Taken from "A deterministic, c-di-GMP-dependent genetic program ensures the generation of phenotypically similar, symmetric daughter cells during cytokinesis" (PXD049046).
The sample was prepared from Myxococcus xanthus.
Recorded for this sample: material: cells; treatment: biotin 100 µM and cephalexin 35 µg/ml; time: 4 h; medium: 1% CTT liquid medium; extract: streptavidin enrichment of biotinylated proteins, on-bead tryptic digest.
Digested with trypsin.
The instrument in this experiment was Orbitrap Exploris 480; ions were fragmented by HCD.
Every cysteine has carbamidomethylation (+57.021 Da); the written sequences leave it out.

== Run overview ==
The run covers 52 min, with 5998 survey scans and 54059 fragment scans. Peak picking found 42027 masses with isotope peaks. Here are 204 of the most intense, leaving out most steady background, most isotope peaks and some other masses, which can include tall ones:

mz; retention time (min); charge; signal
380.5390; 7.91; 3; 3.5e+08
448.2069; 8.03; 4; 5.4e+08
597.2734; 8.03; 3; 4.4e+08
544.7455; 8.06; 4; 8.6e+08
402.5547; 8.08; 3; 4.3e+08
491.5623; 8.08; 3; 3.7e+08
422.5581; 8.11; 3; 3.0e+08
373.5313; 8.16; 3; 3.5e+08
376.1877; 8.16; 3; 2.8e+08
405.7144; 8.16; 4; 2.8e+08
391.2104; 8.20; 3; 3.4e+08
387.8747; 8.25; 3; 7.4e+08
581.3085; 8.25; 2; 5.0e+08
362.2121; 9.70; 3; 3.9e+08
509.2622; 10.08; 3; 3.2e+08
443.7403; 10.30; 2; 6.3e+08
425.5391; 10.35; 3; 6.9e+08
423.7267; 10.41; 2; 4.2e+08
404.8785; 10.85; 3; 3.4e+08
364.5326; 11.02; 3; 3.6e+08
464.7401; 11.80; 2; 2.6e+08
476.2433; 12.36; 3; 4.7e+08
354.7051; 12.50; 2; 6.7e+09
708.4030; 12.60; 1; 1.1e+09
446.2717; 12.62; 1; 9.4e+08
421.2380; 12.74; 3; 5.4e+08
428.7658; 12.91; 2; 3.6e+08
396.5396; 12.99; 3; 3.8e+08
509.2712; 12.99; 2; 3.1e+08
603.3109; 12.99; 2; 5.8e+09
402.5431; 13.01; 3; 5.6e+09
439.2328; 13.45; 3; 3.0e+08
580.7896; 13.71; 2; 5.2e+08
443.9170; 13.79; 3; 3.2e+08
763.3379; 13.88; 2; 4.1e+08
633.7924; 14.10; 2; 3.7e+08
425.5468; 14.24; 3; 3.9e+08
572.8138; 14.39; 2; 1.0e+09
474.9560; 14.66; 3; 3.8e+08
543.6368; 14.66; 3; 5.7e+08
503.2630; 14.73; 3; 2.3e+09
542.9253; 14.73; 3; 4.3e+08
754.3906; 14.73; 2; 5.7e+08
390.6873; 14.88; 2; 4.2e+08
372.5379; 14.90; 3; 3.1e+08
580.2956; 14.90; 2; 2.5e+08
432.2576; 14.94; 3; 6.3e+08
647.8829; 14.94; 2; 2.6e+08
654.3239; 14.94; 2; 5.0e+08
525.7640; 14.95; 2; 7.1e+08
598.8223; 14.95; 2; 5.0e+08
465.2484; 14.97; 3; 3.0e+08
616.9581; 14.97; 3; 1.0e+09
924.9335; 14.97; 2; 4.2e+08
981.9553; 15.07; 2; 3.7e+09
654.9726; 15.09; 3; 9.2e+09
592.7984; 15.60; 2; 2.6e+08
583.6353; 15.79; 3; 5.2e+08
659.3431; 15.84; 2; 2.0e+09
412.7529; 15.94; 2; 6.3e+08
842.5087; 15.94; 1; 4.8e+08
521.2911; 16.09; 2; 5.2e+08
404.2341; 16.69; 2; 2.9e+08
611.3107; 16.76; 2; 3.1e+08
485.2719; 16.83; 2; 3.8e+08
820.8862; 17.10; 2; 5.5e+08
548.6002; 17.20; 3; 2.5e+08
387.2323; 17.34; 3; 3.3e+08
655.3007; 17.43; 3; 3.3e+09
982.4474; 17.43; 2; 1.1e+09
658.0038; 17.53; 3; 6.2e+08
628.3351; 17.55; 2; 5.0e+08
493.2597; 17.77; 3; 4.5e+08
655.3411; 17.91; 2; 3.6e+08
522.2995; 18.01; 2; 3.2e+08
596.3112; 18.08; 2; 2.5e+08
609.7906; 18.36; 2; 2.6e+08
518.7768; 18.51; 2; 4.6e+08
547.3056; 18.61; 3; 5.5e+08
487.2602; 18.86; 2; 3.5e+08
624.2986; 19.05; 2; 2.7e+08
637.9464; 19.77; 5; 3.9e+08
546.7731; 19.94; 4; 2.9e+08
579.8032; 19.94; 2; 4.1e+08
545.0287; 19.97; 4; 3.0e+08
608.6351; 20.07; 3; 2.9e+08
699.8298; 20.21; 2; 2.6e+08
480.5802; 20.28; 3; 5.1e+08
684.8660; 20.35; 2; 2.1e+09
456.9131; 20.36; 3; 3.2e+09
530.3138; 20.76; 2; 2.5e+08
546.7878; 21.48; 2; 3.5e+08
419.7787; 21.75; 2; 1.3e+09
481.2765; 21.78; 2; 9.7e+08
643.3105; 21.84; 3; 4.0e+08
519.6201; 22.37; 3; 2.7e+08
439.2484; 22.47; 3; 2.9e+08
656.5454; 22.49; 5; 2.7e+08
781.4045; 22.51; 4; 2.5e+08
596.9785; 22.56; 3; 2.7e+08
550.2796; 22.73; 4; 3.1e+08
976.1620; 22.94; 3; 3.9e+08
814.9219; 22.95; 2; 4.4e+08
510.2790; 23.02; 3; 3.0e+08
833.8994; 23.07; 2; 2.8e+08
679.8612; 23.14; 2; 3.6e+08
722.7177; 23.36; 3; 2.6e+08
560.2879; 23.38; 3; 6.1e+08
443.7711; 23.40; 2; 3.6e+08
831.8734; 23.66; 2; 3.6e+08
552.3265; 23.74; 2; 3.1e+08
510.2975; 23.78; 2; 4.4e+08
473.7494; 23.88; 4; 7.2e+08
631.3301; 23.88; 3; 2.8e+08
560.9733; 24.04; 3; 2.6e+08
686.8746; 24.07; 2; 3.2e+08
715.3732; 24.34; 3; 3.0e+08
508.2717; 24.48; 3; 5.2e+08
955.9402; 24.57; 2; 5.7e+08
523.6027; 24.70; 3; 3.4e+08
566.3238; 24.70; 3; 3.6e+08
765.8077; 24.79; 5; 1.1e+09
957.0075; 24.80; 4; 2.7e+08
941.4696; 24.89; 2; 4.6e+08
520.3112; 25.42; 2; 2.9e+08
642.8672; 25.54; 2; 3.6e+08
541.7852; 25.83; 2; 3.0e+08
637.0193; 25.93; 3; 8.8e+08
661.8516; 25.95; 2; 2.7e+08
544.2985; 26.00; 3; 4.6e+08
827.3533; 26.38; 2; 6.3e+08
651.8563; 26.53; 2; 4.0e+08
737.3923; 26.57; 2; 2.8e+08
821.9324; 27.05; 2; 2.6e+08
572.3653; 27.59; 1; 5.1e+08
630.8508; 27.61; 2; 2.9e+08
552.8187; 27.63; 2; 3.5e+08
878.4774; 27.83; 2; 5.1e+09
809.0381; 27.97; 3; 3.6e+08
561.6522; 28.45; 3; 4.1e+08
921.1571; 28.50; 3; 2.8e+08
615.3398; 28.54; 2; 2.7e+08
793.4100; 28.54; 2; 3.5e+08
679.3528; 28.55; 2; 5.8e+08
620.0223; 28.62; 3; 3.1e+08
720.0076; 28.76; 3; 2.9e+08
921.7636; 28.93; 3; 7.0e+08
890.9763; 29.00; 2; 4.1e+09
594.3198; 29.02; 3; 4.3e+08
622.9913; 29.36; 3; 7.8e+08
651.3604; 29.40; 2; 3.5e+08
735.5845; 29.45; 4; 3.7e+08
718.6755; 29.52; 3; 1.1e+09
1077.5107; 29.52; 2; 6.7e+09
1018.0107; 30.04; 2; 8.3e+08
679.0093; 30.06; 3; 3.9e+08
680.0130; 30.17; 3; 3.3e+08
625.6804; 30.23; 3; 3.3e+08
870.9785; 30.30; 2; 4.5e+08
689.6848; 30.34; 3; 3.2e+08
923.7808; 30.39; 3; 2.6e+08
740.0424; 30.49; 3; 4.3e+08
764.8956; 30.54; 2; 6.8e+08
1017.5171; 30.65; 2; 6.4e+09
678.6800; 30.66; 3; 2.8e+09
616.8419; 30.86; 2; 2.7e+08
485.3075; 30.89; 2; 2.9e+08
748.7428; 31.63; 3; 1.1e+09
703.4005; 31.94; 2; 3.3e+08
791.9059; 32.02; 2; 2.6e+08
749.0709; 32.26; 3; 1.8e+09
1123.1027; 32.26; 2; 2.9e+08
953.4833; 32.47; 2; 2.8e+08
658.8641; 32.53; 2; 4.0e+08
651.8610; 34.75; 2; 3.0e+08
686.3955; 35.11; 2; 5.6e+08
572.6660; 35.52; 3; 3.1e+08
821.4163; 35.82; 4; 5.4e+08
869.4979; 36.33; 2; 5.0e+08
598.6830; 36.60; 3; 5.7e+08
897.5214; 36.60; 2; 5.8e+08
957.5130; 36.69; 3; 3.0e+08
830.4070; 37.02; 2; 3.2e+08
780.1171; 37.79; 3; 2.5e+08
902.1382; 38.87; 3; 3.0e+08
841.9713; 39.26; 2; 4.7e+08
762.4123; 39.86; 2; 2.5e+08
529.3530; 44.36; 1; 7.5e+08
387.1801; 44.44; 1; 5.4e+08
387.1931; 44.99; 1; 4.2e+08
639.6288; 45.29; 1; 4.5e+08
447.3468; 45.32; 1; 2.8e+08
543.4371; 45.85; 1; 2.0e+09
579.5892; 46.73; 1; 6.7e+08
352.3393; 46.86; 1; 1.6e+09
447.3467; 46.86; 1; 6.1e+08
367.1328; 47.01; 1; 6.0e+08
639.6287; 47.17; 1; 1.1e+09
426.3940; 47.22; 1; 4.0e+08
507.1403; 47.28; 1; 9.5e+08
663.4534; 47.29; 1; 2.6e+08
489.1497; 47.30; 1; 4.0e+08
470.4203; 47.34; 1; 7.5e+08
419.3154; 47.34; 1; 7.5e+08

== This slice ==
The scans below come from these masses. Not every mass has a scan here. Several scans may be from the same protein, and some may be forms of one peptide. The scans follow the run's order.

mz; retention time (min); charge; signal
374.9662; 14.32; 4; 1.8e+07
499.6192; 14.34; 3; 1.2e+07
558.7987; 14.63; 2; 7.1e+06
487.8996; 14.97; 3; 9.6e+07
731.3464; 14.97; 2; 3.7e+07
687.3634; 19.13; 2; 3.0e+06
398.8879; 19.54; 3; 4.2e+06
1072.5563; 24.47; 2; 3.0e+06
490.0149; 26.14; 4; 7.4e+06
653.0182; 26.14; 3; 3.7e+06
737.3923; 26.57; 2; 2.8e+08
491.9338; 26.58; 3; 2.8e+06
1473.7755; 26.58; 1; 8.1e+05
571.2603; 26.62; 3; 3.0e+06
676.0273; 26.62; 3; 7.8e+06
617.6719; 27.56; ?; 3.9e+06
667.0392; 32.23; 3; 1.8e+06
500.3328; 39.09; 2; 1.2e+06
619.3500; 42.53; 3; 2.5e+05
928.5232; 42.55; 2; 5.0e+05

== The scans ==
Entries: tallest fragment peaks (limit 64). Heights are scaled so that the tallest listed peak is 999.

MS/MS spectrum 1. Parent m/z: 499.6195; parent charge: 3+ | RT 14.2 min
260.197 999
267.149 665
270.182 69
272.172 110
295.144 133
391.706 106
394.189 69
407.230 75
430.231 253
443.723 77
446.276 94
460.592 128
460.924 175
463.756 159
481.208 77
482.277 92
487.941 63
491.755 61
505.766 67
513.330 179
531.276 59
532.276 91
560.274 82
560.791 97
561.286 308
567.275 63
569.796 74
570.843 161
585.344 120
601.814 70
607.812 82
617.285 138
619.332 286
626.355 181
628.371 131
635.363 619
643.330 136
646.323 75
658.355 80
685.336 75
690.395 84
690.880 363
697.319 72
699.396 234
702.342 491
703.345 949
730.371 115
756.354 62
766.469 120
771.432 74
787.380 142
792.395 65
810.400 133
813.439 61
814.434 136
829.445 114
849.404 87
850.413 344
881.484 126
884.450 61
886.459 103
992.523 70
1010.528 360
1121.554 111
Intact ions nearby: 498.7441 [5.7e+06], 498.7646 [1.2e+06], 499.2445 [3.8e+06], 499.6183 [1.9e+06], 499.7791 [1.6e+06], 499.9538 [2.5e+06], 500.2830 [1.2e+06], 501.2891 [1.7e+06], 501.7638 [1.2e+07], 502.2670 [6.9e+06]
Ranking:
1. VQEDGKVRPLDIK - probable
What each peak is:
mz,ion
260.197,y2
482.277,int RPLD
513.330,y9 2+
570.843,y10 2+
619.332,b11 2+
626.355,y11-H2O 2+
635.363,y11 2+
690.395,y12-H2O 2+
690.880,y12-NH3 2+
699.396,y12 2+
992.523,b9-NH3

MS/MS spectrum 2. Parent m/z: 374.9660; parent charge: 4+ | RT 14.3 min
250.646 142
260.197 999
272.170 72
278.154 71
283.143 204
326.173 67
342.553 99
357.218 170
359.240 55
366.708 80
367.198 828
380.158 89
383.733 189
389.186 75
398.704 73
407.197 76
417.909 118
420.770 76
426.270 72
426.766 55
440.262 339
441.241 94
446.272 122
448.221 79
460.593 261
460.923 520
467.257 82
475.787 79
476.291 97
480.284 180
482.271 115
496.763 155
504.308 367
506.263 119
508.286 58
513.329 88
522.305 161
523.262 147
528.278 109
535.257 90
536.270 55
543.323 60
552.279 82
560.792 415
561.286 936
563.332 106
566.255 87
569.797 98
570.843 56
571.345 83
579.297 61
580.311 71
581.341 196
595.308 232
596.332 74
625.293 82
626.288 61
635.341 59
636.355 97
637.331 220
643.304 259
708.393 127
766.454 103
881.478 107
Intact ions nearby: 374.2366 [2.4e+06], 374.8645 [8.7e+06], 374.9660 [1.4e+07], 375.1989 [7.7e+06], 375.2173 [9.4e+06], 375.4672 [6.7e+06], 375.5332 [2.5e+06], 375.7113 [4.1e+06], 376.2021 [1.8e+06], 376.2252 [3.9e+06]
Same neutral mass as scan 1, at another charge and at about the same time. Recurring here: scan 1's y2, y9 2+ and y10 2+.
Ranking:
1. VQEDGKVRPLDIK - probable
What each peak is:
mz,ion
260.197,y2
342.553,y9 3+
357.218,y3-H2O
420.770,y7 2+
496.763,b9-NH3 2+
513.329,y9 2+
570.843,y10 2+
Looks chimeric with: DGNKLDLYGK, 3+, precursor 374.86. Ions: y3 367.198, y4 480.284, b5 528.278, y5 595.308, b6 643.304, y6 708.393

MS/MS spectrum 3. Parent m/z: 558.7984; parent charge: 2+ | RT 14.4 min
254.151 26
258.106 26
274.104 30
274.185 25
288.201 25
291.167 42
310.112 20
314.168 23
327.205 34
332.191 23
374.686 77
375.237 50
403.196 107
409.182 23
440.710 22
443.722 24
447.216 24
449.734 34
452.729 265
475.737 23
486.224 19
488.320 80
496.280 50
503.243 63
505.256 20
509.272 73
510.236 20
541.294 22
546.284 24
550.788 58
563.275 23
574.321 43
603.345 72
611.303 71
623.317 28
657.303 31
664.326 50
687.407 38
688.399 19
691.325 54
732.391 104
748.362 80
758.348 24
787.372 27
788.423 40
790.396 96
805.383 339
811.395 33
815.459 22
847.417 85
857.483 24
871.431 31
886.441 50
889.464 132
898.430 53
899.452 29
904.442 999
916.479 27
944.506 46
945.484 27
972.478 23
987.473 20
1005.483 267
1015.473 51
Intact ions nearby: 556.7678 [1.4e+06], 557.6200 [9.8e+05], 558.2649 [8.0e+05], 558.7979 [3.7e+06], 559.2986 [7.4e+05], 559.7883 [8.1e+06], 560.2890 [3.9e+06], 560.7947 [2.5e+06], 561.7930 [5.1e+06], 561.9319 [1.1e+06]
Ranking:
1. NIVVADDVSGK - likely
What each peak is:
mz,ion
291.167,y3
327.205,b3
505.256,y5
691.325,y7
790.396,y8
889.464,y9
Looks chimeric with: LTGDEDLTVR, 2+, precursor 559.79. Ions: y3 375.237, y4 488.320, y5 603.345, y6 732.391, y7 847.417, y8 904.442, y9 1005.483

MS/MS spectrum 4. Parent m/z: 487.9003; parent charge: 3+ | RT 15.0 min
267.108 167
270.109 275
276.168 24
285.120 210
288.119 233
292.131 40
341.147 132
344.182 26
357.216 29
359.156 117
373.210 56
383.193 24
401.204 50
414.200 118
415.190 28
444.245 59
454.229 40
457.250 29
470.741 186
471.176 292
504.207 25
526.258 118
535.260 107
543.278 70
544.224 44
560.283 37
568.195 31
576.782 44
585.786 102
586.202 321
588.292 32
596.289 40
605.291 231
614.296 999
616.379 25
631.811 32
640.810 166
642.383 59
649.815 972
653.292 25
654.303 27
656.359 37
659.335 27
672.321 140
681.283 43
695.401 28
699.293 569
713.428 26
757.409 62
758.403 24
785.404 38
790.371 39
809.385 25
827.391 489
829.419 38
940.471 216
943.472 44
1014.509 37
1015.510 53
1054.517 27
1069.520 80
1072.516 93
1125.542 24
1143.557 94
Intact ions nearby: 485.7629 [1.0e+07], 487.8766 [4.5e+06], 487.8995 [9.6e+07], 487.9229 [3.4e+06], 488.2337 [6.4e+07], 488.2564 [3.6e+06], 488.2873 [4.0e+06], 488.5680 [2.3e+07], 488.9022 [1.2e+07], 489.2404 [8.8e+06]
Ranking:
1. YAGTEIKLDGEEH - confident
What each peak is:
mz,ion
267.108,y2-H2O
270.109,int GTE-H2O
285.120,y2
288.119,int GTE
292.131,b3
341.147,y6-H2O 2+
344.182,int TEI
357.216,int KLD
359.156,int AGTE
401.204,int GTEI
414.200,y7 2+
470.741,y8 2+
471.176,y4
504.207,b5-H2O
526.258,y9-H2O 2+
535.260,y9 2+
568.195,y5-H2O
576.782,y10-H2O 2+
585.786,y10 2+
586.202,y5
605.291,y11-H2O 2+
614.296,y11 2+
640.810,y12-H2O 2+
649.815,y12 2+
681.283,y6-H2O
699.293,y6
809.385,y7-H2O
827.391,y7
940.471,y8
1069.520,y9

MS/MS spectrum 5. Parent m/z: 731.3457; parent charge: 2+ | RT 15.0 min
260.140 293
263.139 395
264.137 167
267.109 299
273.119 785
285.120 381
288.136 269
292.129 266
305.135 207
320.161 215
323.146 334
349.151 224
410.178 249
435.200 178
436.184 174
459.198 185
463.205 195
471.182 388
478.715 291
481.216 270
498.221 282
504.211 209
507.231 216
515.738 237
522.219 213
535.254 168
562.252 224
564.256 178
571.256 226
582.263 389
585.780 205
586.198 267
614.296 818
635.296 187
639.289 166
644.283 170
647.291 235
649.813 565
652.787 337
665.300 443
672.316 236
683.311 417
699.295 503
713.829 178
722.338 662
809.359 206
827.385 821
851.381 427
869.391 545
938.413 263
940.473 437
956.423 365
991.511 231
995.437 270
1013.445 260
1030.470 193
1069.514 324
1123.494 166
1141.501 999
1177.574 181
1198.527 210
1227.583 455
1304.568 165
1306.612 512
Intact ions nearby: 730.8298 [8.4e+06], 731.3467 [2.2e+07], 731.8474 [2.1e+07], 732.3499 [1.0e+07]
Same neutral mass as scan 4, in a different charge state and at about the same time. The peaks in common include scan 4's y6, y7, y8, y9, y9 2+, y10 2+, y11 2+ and y12 2+.
Ranking:
1. YAGTEIKLDGEEH - confident
What each peak is:
mz,ion
264.137,a3
267.109,y2-H2O
285.120,y2
292.129,b3
471.182,y4
504.211,b5-H2O
522.219,b5
535.254,y9 2+
585.780,y10 2+
614.296,y11 2+
635.296,b6
649.813,y12 2+
699.295,y6
722.338,prec-H2O 2+
827.385,y7
940.473,y8
991.511,b9
1069.514,y9
1177.574,b11
1227.583,y11
1306.612,b12

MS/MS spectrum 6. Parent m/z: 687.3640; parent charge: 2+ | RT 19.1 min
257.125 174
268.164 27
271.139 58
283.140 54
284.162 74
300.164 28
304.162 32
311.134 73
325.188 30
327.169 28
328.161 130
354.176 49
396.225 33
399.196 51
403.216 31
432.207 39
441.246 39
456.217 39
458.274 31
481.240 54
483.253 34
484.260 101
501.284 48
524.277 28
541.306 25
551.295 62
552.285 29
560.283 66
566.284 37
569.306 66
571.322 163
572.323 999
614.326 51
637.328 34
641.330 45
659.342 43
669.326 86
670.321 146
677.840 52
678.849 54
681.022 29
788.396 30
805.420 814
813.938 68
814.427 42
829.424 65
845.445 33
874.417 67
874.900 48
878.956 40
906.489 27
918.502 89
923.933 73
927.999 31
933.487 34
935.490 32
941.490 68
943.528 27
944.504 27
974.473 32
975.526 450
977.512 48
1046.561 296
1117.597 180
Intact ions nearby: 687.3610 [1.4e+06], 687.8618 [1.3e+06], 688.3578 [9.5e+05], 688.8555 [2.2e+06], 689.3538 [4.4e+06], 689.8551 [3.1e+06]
Ranking:
1. GAQAAGLPAAYVER - confident
What each peak is:
mz,ion
257.125,b3
268.164,int GLP
271.139,int AQA
300.164,a4
304.162,y2
311.134,b4-NH3
328.161,b4
399.196,b5
403.216,y7 2+
456.217,b6
541.306,a7
551.295,b7-H2O
552.285,b7-NH3
566.284,y4
569.306,b7
614.326,y12-H2O 2+
637.328,y5
678.849,prec-NH3 2+
788.396,y7-NH3
805.420,y7
918.502,y8
975.526,y9
1046.561,y10
1117.597,y11

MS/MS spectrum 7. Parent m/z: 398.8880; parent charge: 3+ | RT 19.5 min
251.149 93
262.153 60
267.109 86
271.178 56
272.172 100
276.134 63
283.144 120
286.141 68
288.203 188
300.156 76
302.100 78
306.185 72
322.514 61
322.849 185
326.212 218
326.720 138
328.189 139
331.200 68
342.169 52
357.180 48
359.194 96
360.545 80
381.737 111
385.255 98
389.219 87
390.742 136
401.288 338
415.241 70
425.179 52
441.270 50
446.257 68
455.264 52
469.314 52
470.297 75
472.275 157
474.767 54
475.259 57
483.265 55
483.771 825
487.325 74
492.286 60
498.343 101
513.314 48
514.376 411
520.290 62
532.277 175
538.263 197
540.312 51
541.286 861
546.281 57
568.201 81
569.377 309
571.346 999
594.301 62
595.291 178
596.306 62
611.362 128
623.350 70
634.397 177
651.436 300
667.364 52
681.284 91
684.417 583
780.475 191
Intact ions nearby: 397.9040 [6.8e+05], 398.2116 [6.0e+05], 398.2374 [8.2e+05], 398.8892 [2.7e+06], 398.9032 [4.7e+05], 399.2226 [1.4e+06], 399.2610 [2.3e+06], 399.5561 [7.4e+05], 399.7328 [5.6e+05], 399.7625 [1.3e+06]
Ranking:
1. LDGEEHLILR - confident
What each peak is:
mz,ion
251.149,int HL
267.109,int EH
271.178,y2-NH3
286.141,b3
288.203,y2
302.100,int DGE
322.849,y8 3+
326.212,y5 2+
381.737,y6-H2O 2+
390.742,y6 2+
401.288,y3
446.257,y7-H2O 2+
455.264,y7 2+
474.767,y8-H2O 2+
475.259,y8-NH3 2+
483.771,y8 2+
514.376,y4
532.277,y9-H2O 2+
541.286,y9 2+
634.397,y5-NH3
651.436,y5
681.284,b6
780.475,y6

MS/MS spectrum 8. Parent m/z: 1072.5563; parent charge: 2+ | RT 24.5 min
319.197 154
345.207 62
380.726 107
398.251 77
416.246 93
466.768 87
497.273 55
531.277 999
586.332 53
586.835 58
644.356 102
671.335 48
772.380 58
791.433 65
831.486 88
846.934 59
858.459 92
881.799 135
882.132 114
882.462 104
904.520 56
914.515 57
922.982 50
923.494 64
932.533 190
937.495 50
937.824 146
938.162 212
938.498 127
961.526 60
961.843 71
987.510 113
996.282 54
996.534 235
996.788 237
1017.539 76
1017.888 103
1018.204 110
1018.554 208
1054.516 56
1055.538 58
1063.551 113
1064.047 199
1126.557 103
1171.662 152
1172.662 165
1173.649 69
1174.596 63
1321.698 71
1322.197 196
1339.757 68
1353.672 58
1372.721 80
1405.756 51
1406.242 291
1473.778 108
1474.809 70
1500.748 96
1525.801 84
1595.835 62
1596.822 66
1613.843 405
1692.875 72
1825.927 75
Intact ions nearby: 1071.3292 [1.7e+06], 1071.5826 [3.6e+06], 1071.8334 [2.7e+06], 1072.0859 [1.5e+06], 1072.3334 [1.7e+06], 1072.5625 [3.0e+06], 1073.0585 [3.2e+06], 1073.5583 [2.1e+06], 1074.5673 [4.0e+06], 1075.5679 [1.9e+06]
Ranking:
1. VAEENKTK(bio)GGLFIPDTAK - probable
What each peak is:
mz,ion
319.197,y3
531.277,y5
644.356,y6
671.335,b6
772.380,b7
791.433,y7
846.934,b14-H2O 2+
858.459,y14 2+
904.520,y8
922.982,y15 2+
961.526,y9
987.510,y16 2+
1018.554,y10
1063.551,prec-H2O 2+
1064.047,prec-NH3 2+
1126.557,b8
1353.672,b11
1372.721,y11
1473.778,y12
1500.748,b12
1595.835,b13-H2O
1596.822,b13-NH3
1613.843,b13
1692.875,b14-H2O
1825.927,b15

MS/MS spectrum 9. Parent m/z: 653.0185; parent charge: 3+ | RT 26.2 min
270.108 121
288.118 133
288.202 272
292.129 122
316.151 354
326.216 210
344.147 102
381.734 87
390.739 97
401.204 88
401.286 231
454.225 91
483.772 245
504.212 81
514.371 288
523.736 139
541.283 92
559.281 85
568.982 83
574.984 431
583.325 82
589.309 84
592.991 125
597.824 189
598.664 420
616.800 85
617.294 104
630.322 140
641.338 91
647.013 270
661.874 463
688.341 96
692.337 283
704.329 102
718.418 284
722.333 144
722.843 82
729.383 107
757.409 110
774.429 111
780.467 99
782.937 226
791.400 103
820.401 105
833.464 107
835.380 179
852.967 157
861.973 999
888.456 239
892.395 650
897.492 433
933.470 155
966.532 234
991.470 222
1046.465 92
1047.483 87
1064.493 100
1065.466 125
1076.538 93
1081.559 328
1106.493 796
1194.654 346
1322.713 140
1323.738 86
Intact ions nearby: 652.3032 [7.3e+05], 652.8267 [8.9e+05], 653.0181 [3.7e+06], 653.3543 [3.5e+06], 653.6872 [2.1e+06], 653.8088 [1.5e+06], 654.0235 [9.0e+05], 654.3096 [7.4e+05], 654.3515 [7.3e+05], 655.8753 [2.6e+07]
Against scan 4, this peptide measures about 495.35 Da heavier. Shared peaks include scan 4's b3. Moved by the same mass, divided by the ion's charge: that scan's y2 to 780.467 (y6 here), y4 to 966.532 (y8 here), y5 to 1081.559 (y9 here), y6 to 1194.654 (y10 here), y7 2+ to 661.874 (y11 2+ here).
Ranking:
1. YAGTEIKLDGEEHLILR - confident
What each peak is:
mz,ion
270.108,int GTE-H2O
288.118,int GTE
288.202,y2
292.129,b3
326.216,y5 2+
381.734,y6-H2O 2+
390.739,y6 2+
401.204,int GTEI
401.286,y3
483.772,y8 2+
504.212,b5-H2O
514.371,y4
541.283,y9 2+
574.984,y15 3+
589.309,y10-NH3 2+
597.824,y10 2+
598.664,y16 3+
617.294,b6-H2O
647.013,prec-H2O 3+
661.874,y11 2+
718.418,y12 2+
722.333,b13 2+
774.429,y13-NH3 2+
780.467,y6
782.937,y13 2+
833.464,y14 2+
852.967,y15-H2O 2+
861.973,y15 2+
897.492,y16 2+
966.532,y8
1081.559,y9
1194.654,y10
Looks chimeric with: TVDVGMDWDLR, 2+, precursor 653.81. Ions: b3 316.151, y6 835.380, y7 892.395, y8 991.470, y9 1106.493

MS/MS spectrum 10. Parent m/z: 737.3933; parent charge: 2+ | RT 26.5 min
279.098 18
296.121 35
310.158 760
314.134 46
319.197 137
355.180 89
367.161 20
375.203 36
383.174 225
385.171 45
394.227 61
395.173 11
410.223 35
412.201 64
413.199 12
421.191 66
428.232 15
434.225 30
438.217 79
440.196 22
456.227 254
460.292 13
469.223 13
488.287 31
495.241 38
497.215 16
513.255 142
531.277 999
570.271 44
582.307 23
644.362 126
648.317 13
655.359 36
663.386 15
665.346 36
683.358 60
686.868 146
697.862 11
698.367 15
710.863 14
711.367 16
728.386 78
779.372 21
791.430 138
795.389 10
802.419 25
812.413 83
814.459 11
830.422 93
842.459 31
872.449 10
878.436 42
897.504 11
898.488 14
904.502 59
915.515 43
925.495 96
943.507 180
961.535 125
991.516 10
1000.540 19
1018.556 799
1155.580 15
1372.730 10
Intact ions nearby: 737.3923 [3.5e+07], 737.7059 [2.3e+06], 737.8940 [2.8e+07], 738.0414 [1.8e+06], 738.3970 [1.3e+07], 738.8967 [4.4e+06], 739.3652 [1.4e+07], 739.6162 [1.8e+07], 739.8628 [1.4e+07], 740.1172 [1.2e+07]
Relative to scan 8, this peptide measures about 670.33 Da lighter. Recurring here: that scan's y3, y5, y6, y7, y9, y10 and y11. Shifted by that mass: that scan's b8 to 456.227 (b2 here), b11 to 683.358 (b5 here), b12 to 830.422 (b6 here), b13 to 943.507 (b7 here), b15 to 1155.580 (b9 here).
Ranking:
1. TK(bio)GGLFIPDTAK - probable
What each peak is:
mz,ion
296.121,int PDT-H2O
314.134,int PDT
319.197,y3
375.203,int GGLF
385.171,int PDTA
412.201,int K(bio)G
428.232,a2
434.225,y4
438.217,b2-H2O
456.227,b2
469.223,int K(bio)GG
495.241,b3-H2O
531.277,y5
570.271,b4
582.307,int K(bio)GGL
644.362,y6
655.359,a5
665.346,b5-H2O
683.358,b5
686.868,y11 2+
728.386,prec-H2O 2+
791.430,y7
812.413,b6-H2O
830.422,b6
915.515,a7
925.495,b7-H2O
943.507,b7
961.535,y9
1000.540,y10-H2O
1018.556,y10
1155.580,b9
1372.730,y11

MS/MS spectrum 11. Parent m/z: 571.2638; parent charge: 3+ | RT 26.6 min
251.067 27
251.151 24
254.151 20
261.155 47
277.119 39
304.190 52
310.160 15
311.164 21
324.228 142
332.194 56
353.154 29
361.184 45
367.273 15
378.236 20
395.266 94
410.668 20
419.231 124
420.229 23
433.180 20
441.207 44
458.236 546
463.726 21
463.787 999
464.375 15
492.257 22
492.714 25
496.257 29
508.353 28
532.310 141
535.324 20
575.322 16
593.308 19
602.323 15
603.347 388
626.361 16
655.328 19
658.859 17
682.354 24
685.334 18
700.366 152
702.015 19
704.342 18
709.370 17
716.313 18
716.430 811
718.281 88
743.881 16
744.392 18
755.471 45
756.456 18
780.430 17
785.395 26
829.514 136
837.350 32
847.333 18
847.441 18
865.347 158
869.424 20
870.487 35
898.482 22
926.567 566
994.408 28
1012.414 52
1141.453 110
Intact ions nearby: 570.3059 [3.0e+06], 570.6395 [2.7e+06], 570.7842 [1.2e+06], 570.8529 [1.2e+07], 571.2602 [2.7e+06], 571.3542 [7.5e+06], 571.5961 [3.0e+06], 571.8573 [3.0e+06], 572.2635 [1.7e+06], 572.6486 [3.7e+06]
Ranking:
1. SQHSYDFFELPEGR - confident
What each peak is:
mz,ion
353.154,b3
361.184,y3
433.180,b7 2+
441.207,y4-NH3
458.236,y4
682.354,y6-H2O
700.366,y6
718.281,b6
837.350,a7
847.333,b7-H2O
847.441,y7
865.347,b7
994.408,b8-H2O
1012.414,b8
1141.453,b9
Looks chimeric with: TIPIIAISAGGK, 2+, precursor 570.85. Ions: y3 261.155, y4 332.194, y6 532.310, y7 603.347, y8 716.430, y9 829.514, y10 926.567

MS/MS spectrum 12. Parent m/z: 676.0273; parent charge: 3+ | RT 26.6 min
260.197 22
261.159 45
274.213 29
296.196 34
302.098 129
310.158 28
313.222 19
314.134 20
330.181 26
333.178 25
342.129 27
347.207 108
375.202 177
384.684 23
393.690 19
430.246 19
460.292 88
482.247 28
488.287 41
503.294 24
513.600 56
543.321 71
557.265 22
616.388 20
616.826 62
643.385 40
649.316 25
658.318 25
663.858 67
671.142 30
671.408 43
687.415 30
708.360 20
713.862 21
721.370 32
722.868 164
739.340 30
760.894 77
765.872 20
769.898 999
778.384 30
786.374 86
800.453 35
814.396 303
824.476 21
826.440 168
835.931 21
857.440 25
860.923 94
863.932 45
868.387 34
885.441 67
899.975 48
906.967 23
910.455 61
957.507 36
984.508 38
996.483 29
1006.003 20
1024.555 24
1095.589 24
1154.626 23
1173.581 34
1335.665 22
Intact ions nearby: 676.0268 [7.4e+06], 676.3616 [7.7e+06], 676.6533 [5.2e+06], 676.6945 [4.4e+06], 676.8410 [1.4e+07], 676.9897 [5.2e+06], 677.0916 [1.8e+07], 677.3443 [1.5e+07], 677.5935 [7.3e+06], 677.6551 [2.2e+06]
Ranking:
1. GGLFIPDTAK(bio)EKPLEGK - probable
What each peak is:
mz,ion
261.159,int LF
314.134,int PDT
333.178,y3
347.207,a4
375.202,b4
460.292,a5
488.287,b5
663.858,y10 2+
671.408,y6
721.370,y11 2+
739.340,int PDTAK(bio)
760.894,y12-H2O 2+
769.898,y12 2+
800.453,y7
826.440,y13 2+
868.387,int PDTAK(bio)E
899.975,y14 2+
1154.626,y8

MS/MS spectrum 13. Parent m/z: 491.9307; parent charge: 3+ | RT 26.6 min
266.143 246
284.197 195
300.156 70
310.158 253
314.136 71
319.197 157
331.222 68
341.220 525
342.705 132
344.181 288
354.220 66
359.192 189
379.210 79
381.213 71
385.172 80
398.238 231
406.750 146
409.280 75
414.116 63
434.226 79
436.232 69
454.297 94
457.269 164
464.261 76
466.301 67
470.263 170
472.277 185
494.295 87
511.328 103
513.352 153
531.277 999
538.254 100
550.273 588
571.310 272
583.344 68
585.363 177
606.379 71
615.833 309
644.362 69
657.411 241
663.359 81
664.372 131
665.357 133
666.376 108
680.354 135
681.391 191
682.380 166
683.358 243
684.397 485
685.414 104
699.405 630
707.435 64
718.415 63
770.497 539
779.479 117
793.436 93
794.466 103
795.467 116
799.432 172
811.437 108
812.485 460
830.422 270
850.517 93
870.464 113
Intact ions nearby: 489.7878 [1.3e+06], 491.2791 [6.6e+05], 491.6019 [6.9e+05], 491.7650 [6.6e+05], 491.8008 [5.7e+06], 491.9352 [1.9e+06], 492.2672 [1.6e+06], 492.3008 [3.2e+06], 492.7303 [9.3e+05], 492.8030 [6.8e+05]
Ranking:
1. TK(bio)GGLFIPDTAK - unlikely
What each peak is:
mz,ion
266.143,y5 2+
319.197,y3
434.226,y4
531.277,y5
644.362,y6
683.358,b5
830.422,b6

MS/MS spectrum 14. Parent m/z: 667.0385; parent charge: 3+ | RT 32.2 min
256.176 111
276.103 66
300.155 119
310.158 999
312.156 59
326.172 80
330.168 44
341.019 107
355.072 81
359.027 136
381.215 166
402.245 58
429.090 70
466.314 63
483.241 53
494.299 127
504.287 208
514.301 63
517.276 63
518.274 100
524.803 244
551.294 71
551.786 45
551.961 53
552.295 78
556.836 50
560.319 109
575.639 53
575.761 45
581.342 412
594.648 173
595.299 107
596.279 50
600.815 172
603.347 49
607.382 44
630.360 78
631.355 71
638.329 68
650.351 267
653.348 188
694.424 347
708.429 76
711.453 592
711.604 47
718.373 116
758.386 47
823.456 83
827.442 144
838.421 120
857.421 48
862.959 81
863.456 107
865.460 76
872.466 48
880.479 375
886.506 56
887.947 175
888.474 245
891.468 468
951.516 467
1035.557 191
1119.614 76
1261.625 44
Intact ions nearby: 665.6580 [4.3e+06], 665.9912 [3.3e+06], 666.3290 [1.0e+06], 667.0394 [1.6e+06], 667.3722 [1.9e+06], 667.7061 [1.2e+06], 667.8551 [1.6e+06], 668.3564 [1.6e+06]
Ranking:
1. VRPLDIK(bio)AGDTILFSK - probable
What each peak is:
mz,ion
256.176,b2
312.156,int DTI-H2O
326.172,int PLD
330.168,int DTI
381.215,y3
466.314,b4
483.241,int K(bio)AG
494.299,y4
524.803,b7 2+
560.319,b8 2+
581.342,b5
607.382,y5
653.348,y10 2+
694.424,b6
708.429,y6
823.456,y7
863.456,y8-NH3
872.466,y14 2+
880.479,y8
951.516,y9

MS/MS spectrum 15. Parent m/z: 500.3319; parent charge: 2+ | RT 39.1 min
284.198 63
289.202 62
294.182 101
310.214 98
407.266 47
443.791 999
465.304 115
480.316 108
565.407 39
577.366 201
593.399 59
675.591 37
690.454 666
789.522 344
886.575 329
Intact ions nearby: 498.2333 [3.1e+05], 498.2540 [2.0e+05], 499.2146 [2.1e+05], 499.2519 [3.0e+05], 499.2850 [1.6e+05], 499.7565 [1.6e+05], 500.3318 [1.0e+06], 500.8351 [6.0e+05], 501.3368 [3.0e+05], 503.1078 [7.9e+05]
Ranking:
1. IPVLGLLFK - confident
What each peak is:
mz,ion
284.198,int LGL
294.182,y2
310.214,b3
407.266,y3
443.791,y8 2+
480.316,b5
565.407,a6
577.366,y5
593.399,b6
690.454,y6
789.522,y7
886.575,y8

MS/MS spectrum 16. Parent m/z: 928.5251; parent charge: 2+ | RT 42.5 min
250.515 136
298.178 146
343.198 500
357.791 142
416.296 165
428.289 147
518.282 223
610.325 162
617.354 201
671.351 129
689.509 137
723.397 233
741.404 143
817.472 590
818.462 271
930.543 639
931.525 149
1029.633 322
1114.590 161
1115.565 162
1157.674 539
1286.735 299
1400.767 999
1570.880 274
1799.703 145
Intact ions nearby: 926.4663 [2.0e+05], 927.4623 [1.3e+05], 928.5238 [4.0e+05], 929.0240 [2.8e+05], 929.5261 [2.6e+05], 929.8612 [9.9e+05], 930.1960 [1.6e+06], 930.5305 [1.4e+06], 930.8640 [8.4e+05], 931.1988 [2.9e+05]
Ranking:
1. TLAGINEQVISLVEELK - confident
What each peak is:
mz,ion
343.198,b4
518.282,y4
617.354,y5
817.472,y7
930.543,y8
1029.633,y9
1157.674,y10
1286.735,y11
1400.767,y12
1570.880,y14

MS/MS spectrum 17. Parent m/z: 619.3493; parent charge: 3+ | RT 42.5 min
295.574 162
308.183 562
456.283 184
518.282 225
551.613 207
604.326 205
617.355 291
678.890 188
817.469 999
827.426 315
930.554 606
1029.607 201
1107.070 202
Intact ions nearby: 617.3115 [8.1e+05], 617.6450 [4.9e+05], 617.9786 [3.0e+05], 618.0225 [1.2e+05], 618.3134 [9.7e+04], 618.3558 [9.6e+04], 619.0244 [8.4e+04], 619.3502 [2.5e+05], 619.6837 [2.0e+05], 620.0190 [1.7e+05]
Same neutral mass as scan 16, in a different charge state and at about the same time. Recurring here: scan 16's y4, y5, y7 and y8.
Ranking:
1. TLAGINEQVISLVEELK - probable
What each peak is:
mz,ion
456.283,b5
518.282,y4
617.355,y5
817.469,y7
827.426,b8
930.554,y8

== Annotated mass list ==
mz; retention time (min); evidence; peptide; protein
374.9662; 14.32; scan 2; VQEDGKVRPLDIK; groES
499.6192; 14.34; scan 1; VQEDGKVRPLDIK; groES
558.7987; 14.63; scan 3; NIVVADDVSGK (uncertain); pilQ, if the peptide is right
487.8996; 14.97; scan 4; YAGTEIKLDGEEH; groES
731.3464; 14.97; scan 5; YAGTEIKLDGEEH; groES
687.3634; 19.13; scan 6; GAQAAGLPAAYVER; Gamma-glutamylcyclotransferase (A0A7Y4IMA9)
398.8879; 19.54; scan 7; LDGEEHLILR; groES
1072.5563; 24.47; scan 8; VAEENKTK(bio)GGLFIPDTAK; groES
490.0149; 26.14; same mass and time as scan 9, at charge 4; YAGTEIKLDGEEHLILR; groES
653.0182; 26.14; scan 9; YAGTEIKLDGEEHLILR; groES
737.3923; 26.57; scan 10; TK(bio)GGLFIPDTAK; groES
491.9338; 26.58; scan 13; TK(bio)GGLFIPDTAK (only a guess); groES, if the peptide is right
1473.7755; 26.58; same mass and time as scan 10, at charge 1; TK(bio)GGLFIPDTAK; groES
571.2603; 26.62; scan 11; SQHSYDFFELPEGR; Gamma-glutamylcyclotransferase (A0A7Y4IMA9)
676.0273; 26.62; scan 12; GGLFIPDTAK(bio)EKPLEGK; groES
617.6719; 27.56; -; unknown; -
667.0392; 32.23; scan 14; VRPLDIK(bio)AGDTILFSK; groES
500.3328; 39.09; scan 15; IPVLGLLFK; pilQ
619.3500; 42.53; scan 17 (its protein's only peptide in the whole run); TLAGINEQVISLVEELK; Kinetoplast-associated protein (A0AAE6FY28) (rests on one peptide)
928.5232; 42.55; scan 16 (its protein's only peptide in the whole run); TLAGINEQVISLVEELK; Kinetoplast-associated protein (A0AAE6FY28) (rests on one peptide)

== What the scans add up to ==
- Scans 1, 2, 4, 5, 7, 8, 9, 10, 12 and 14: 8 peptides of Co-chaperonin GroES (groES, Q1D2S2). These scans cover residues 15-39 and 48-86 of its 96 residues. Scan 13 may belong here too.
- Scans 6 and 11: 2 peptides of Gamma-glutamylcyclotransferase (HNV28_26055, A0A7Y4IMA9). These scans cover residues 40-53 and 155-168 of its 173 residues.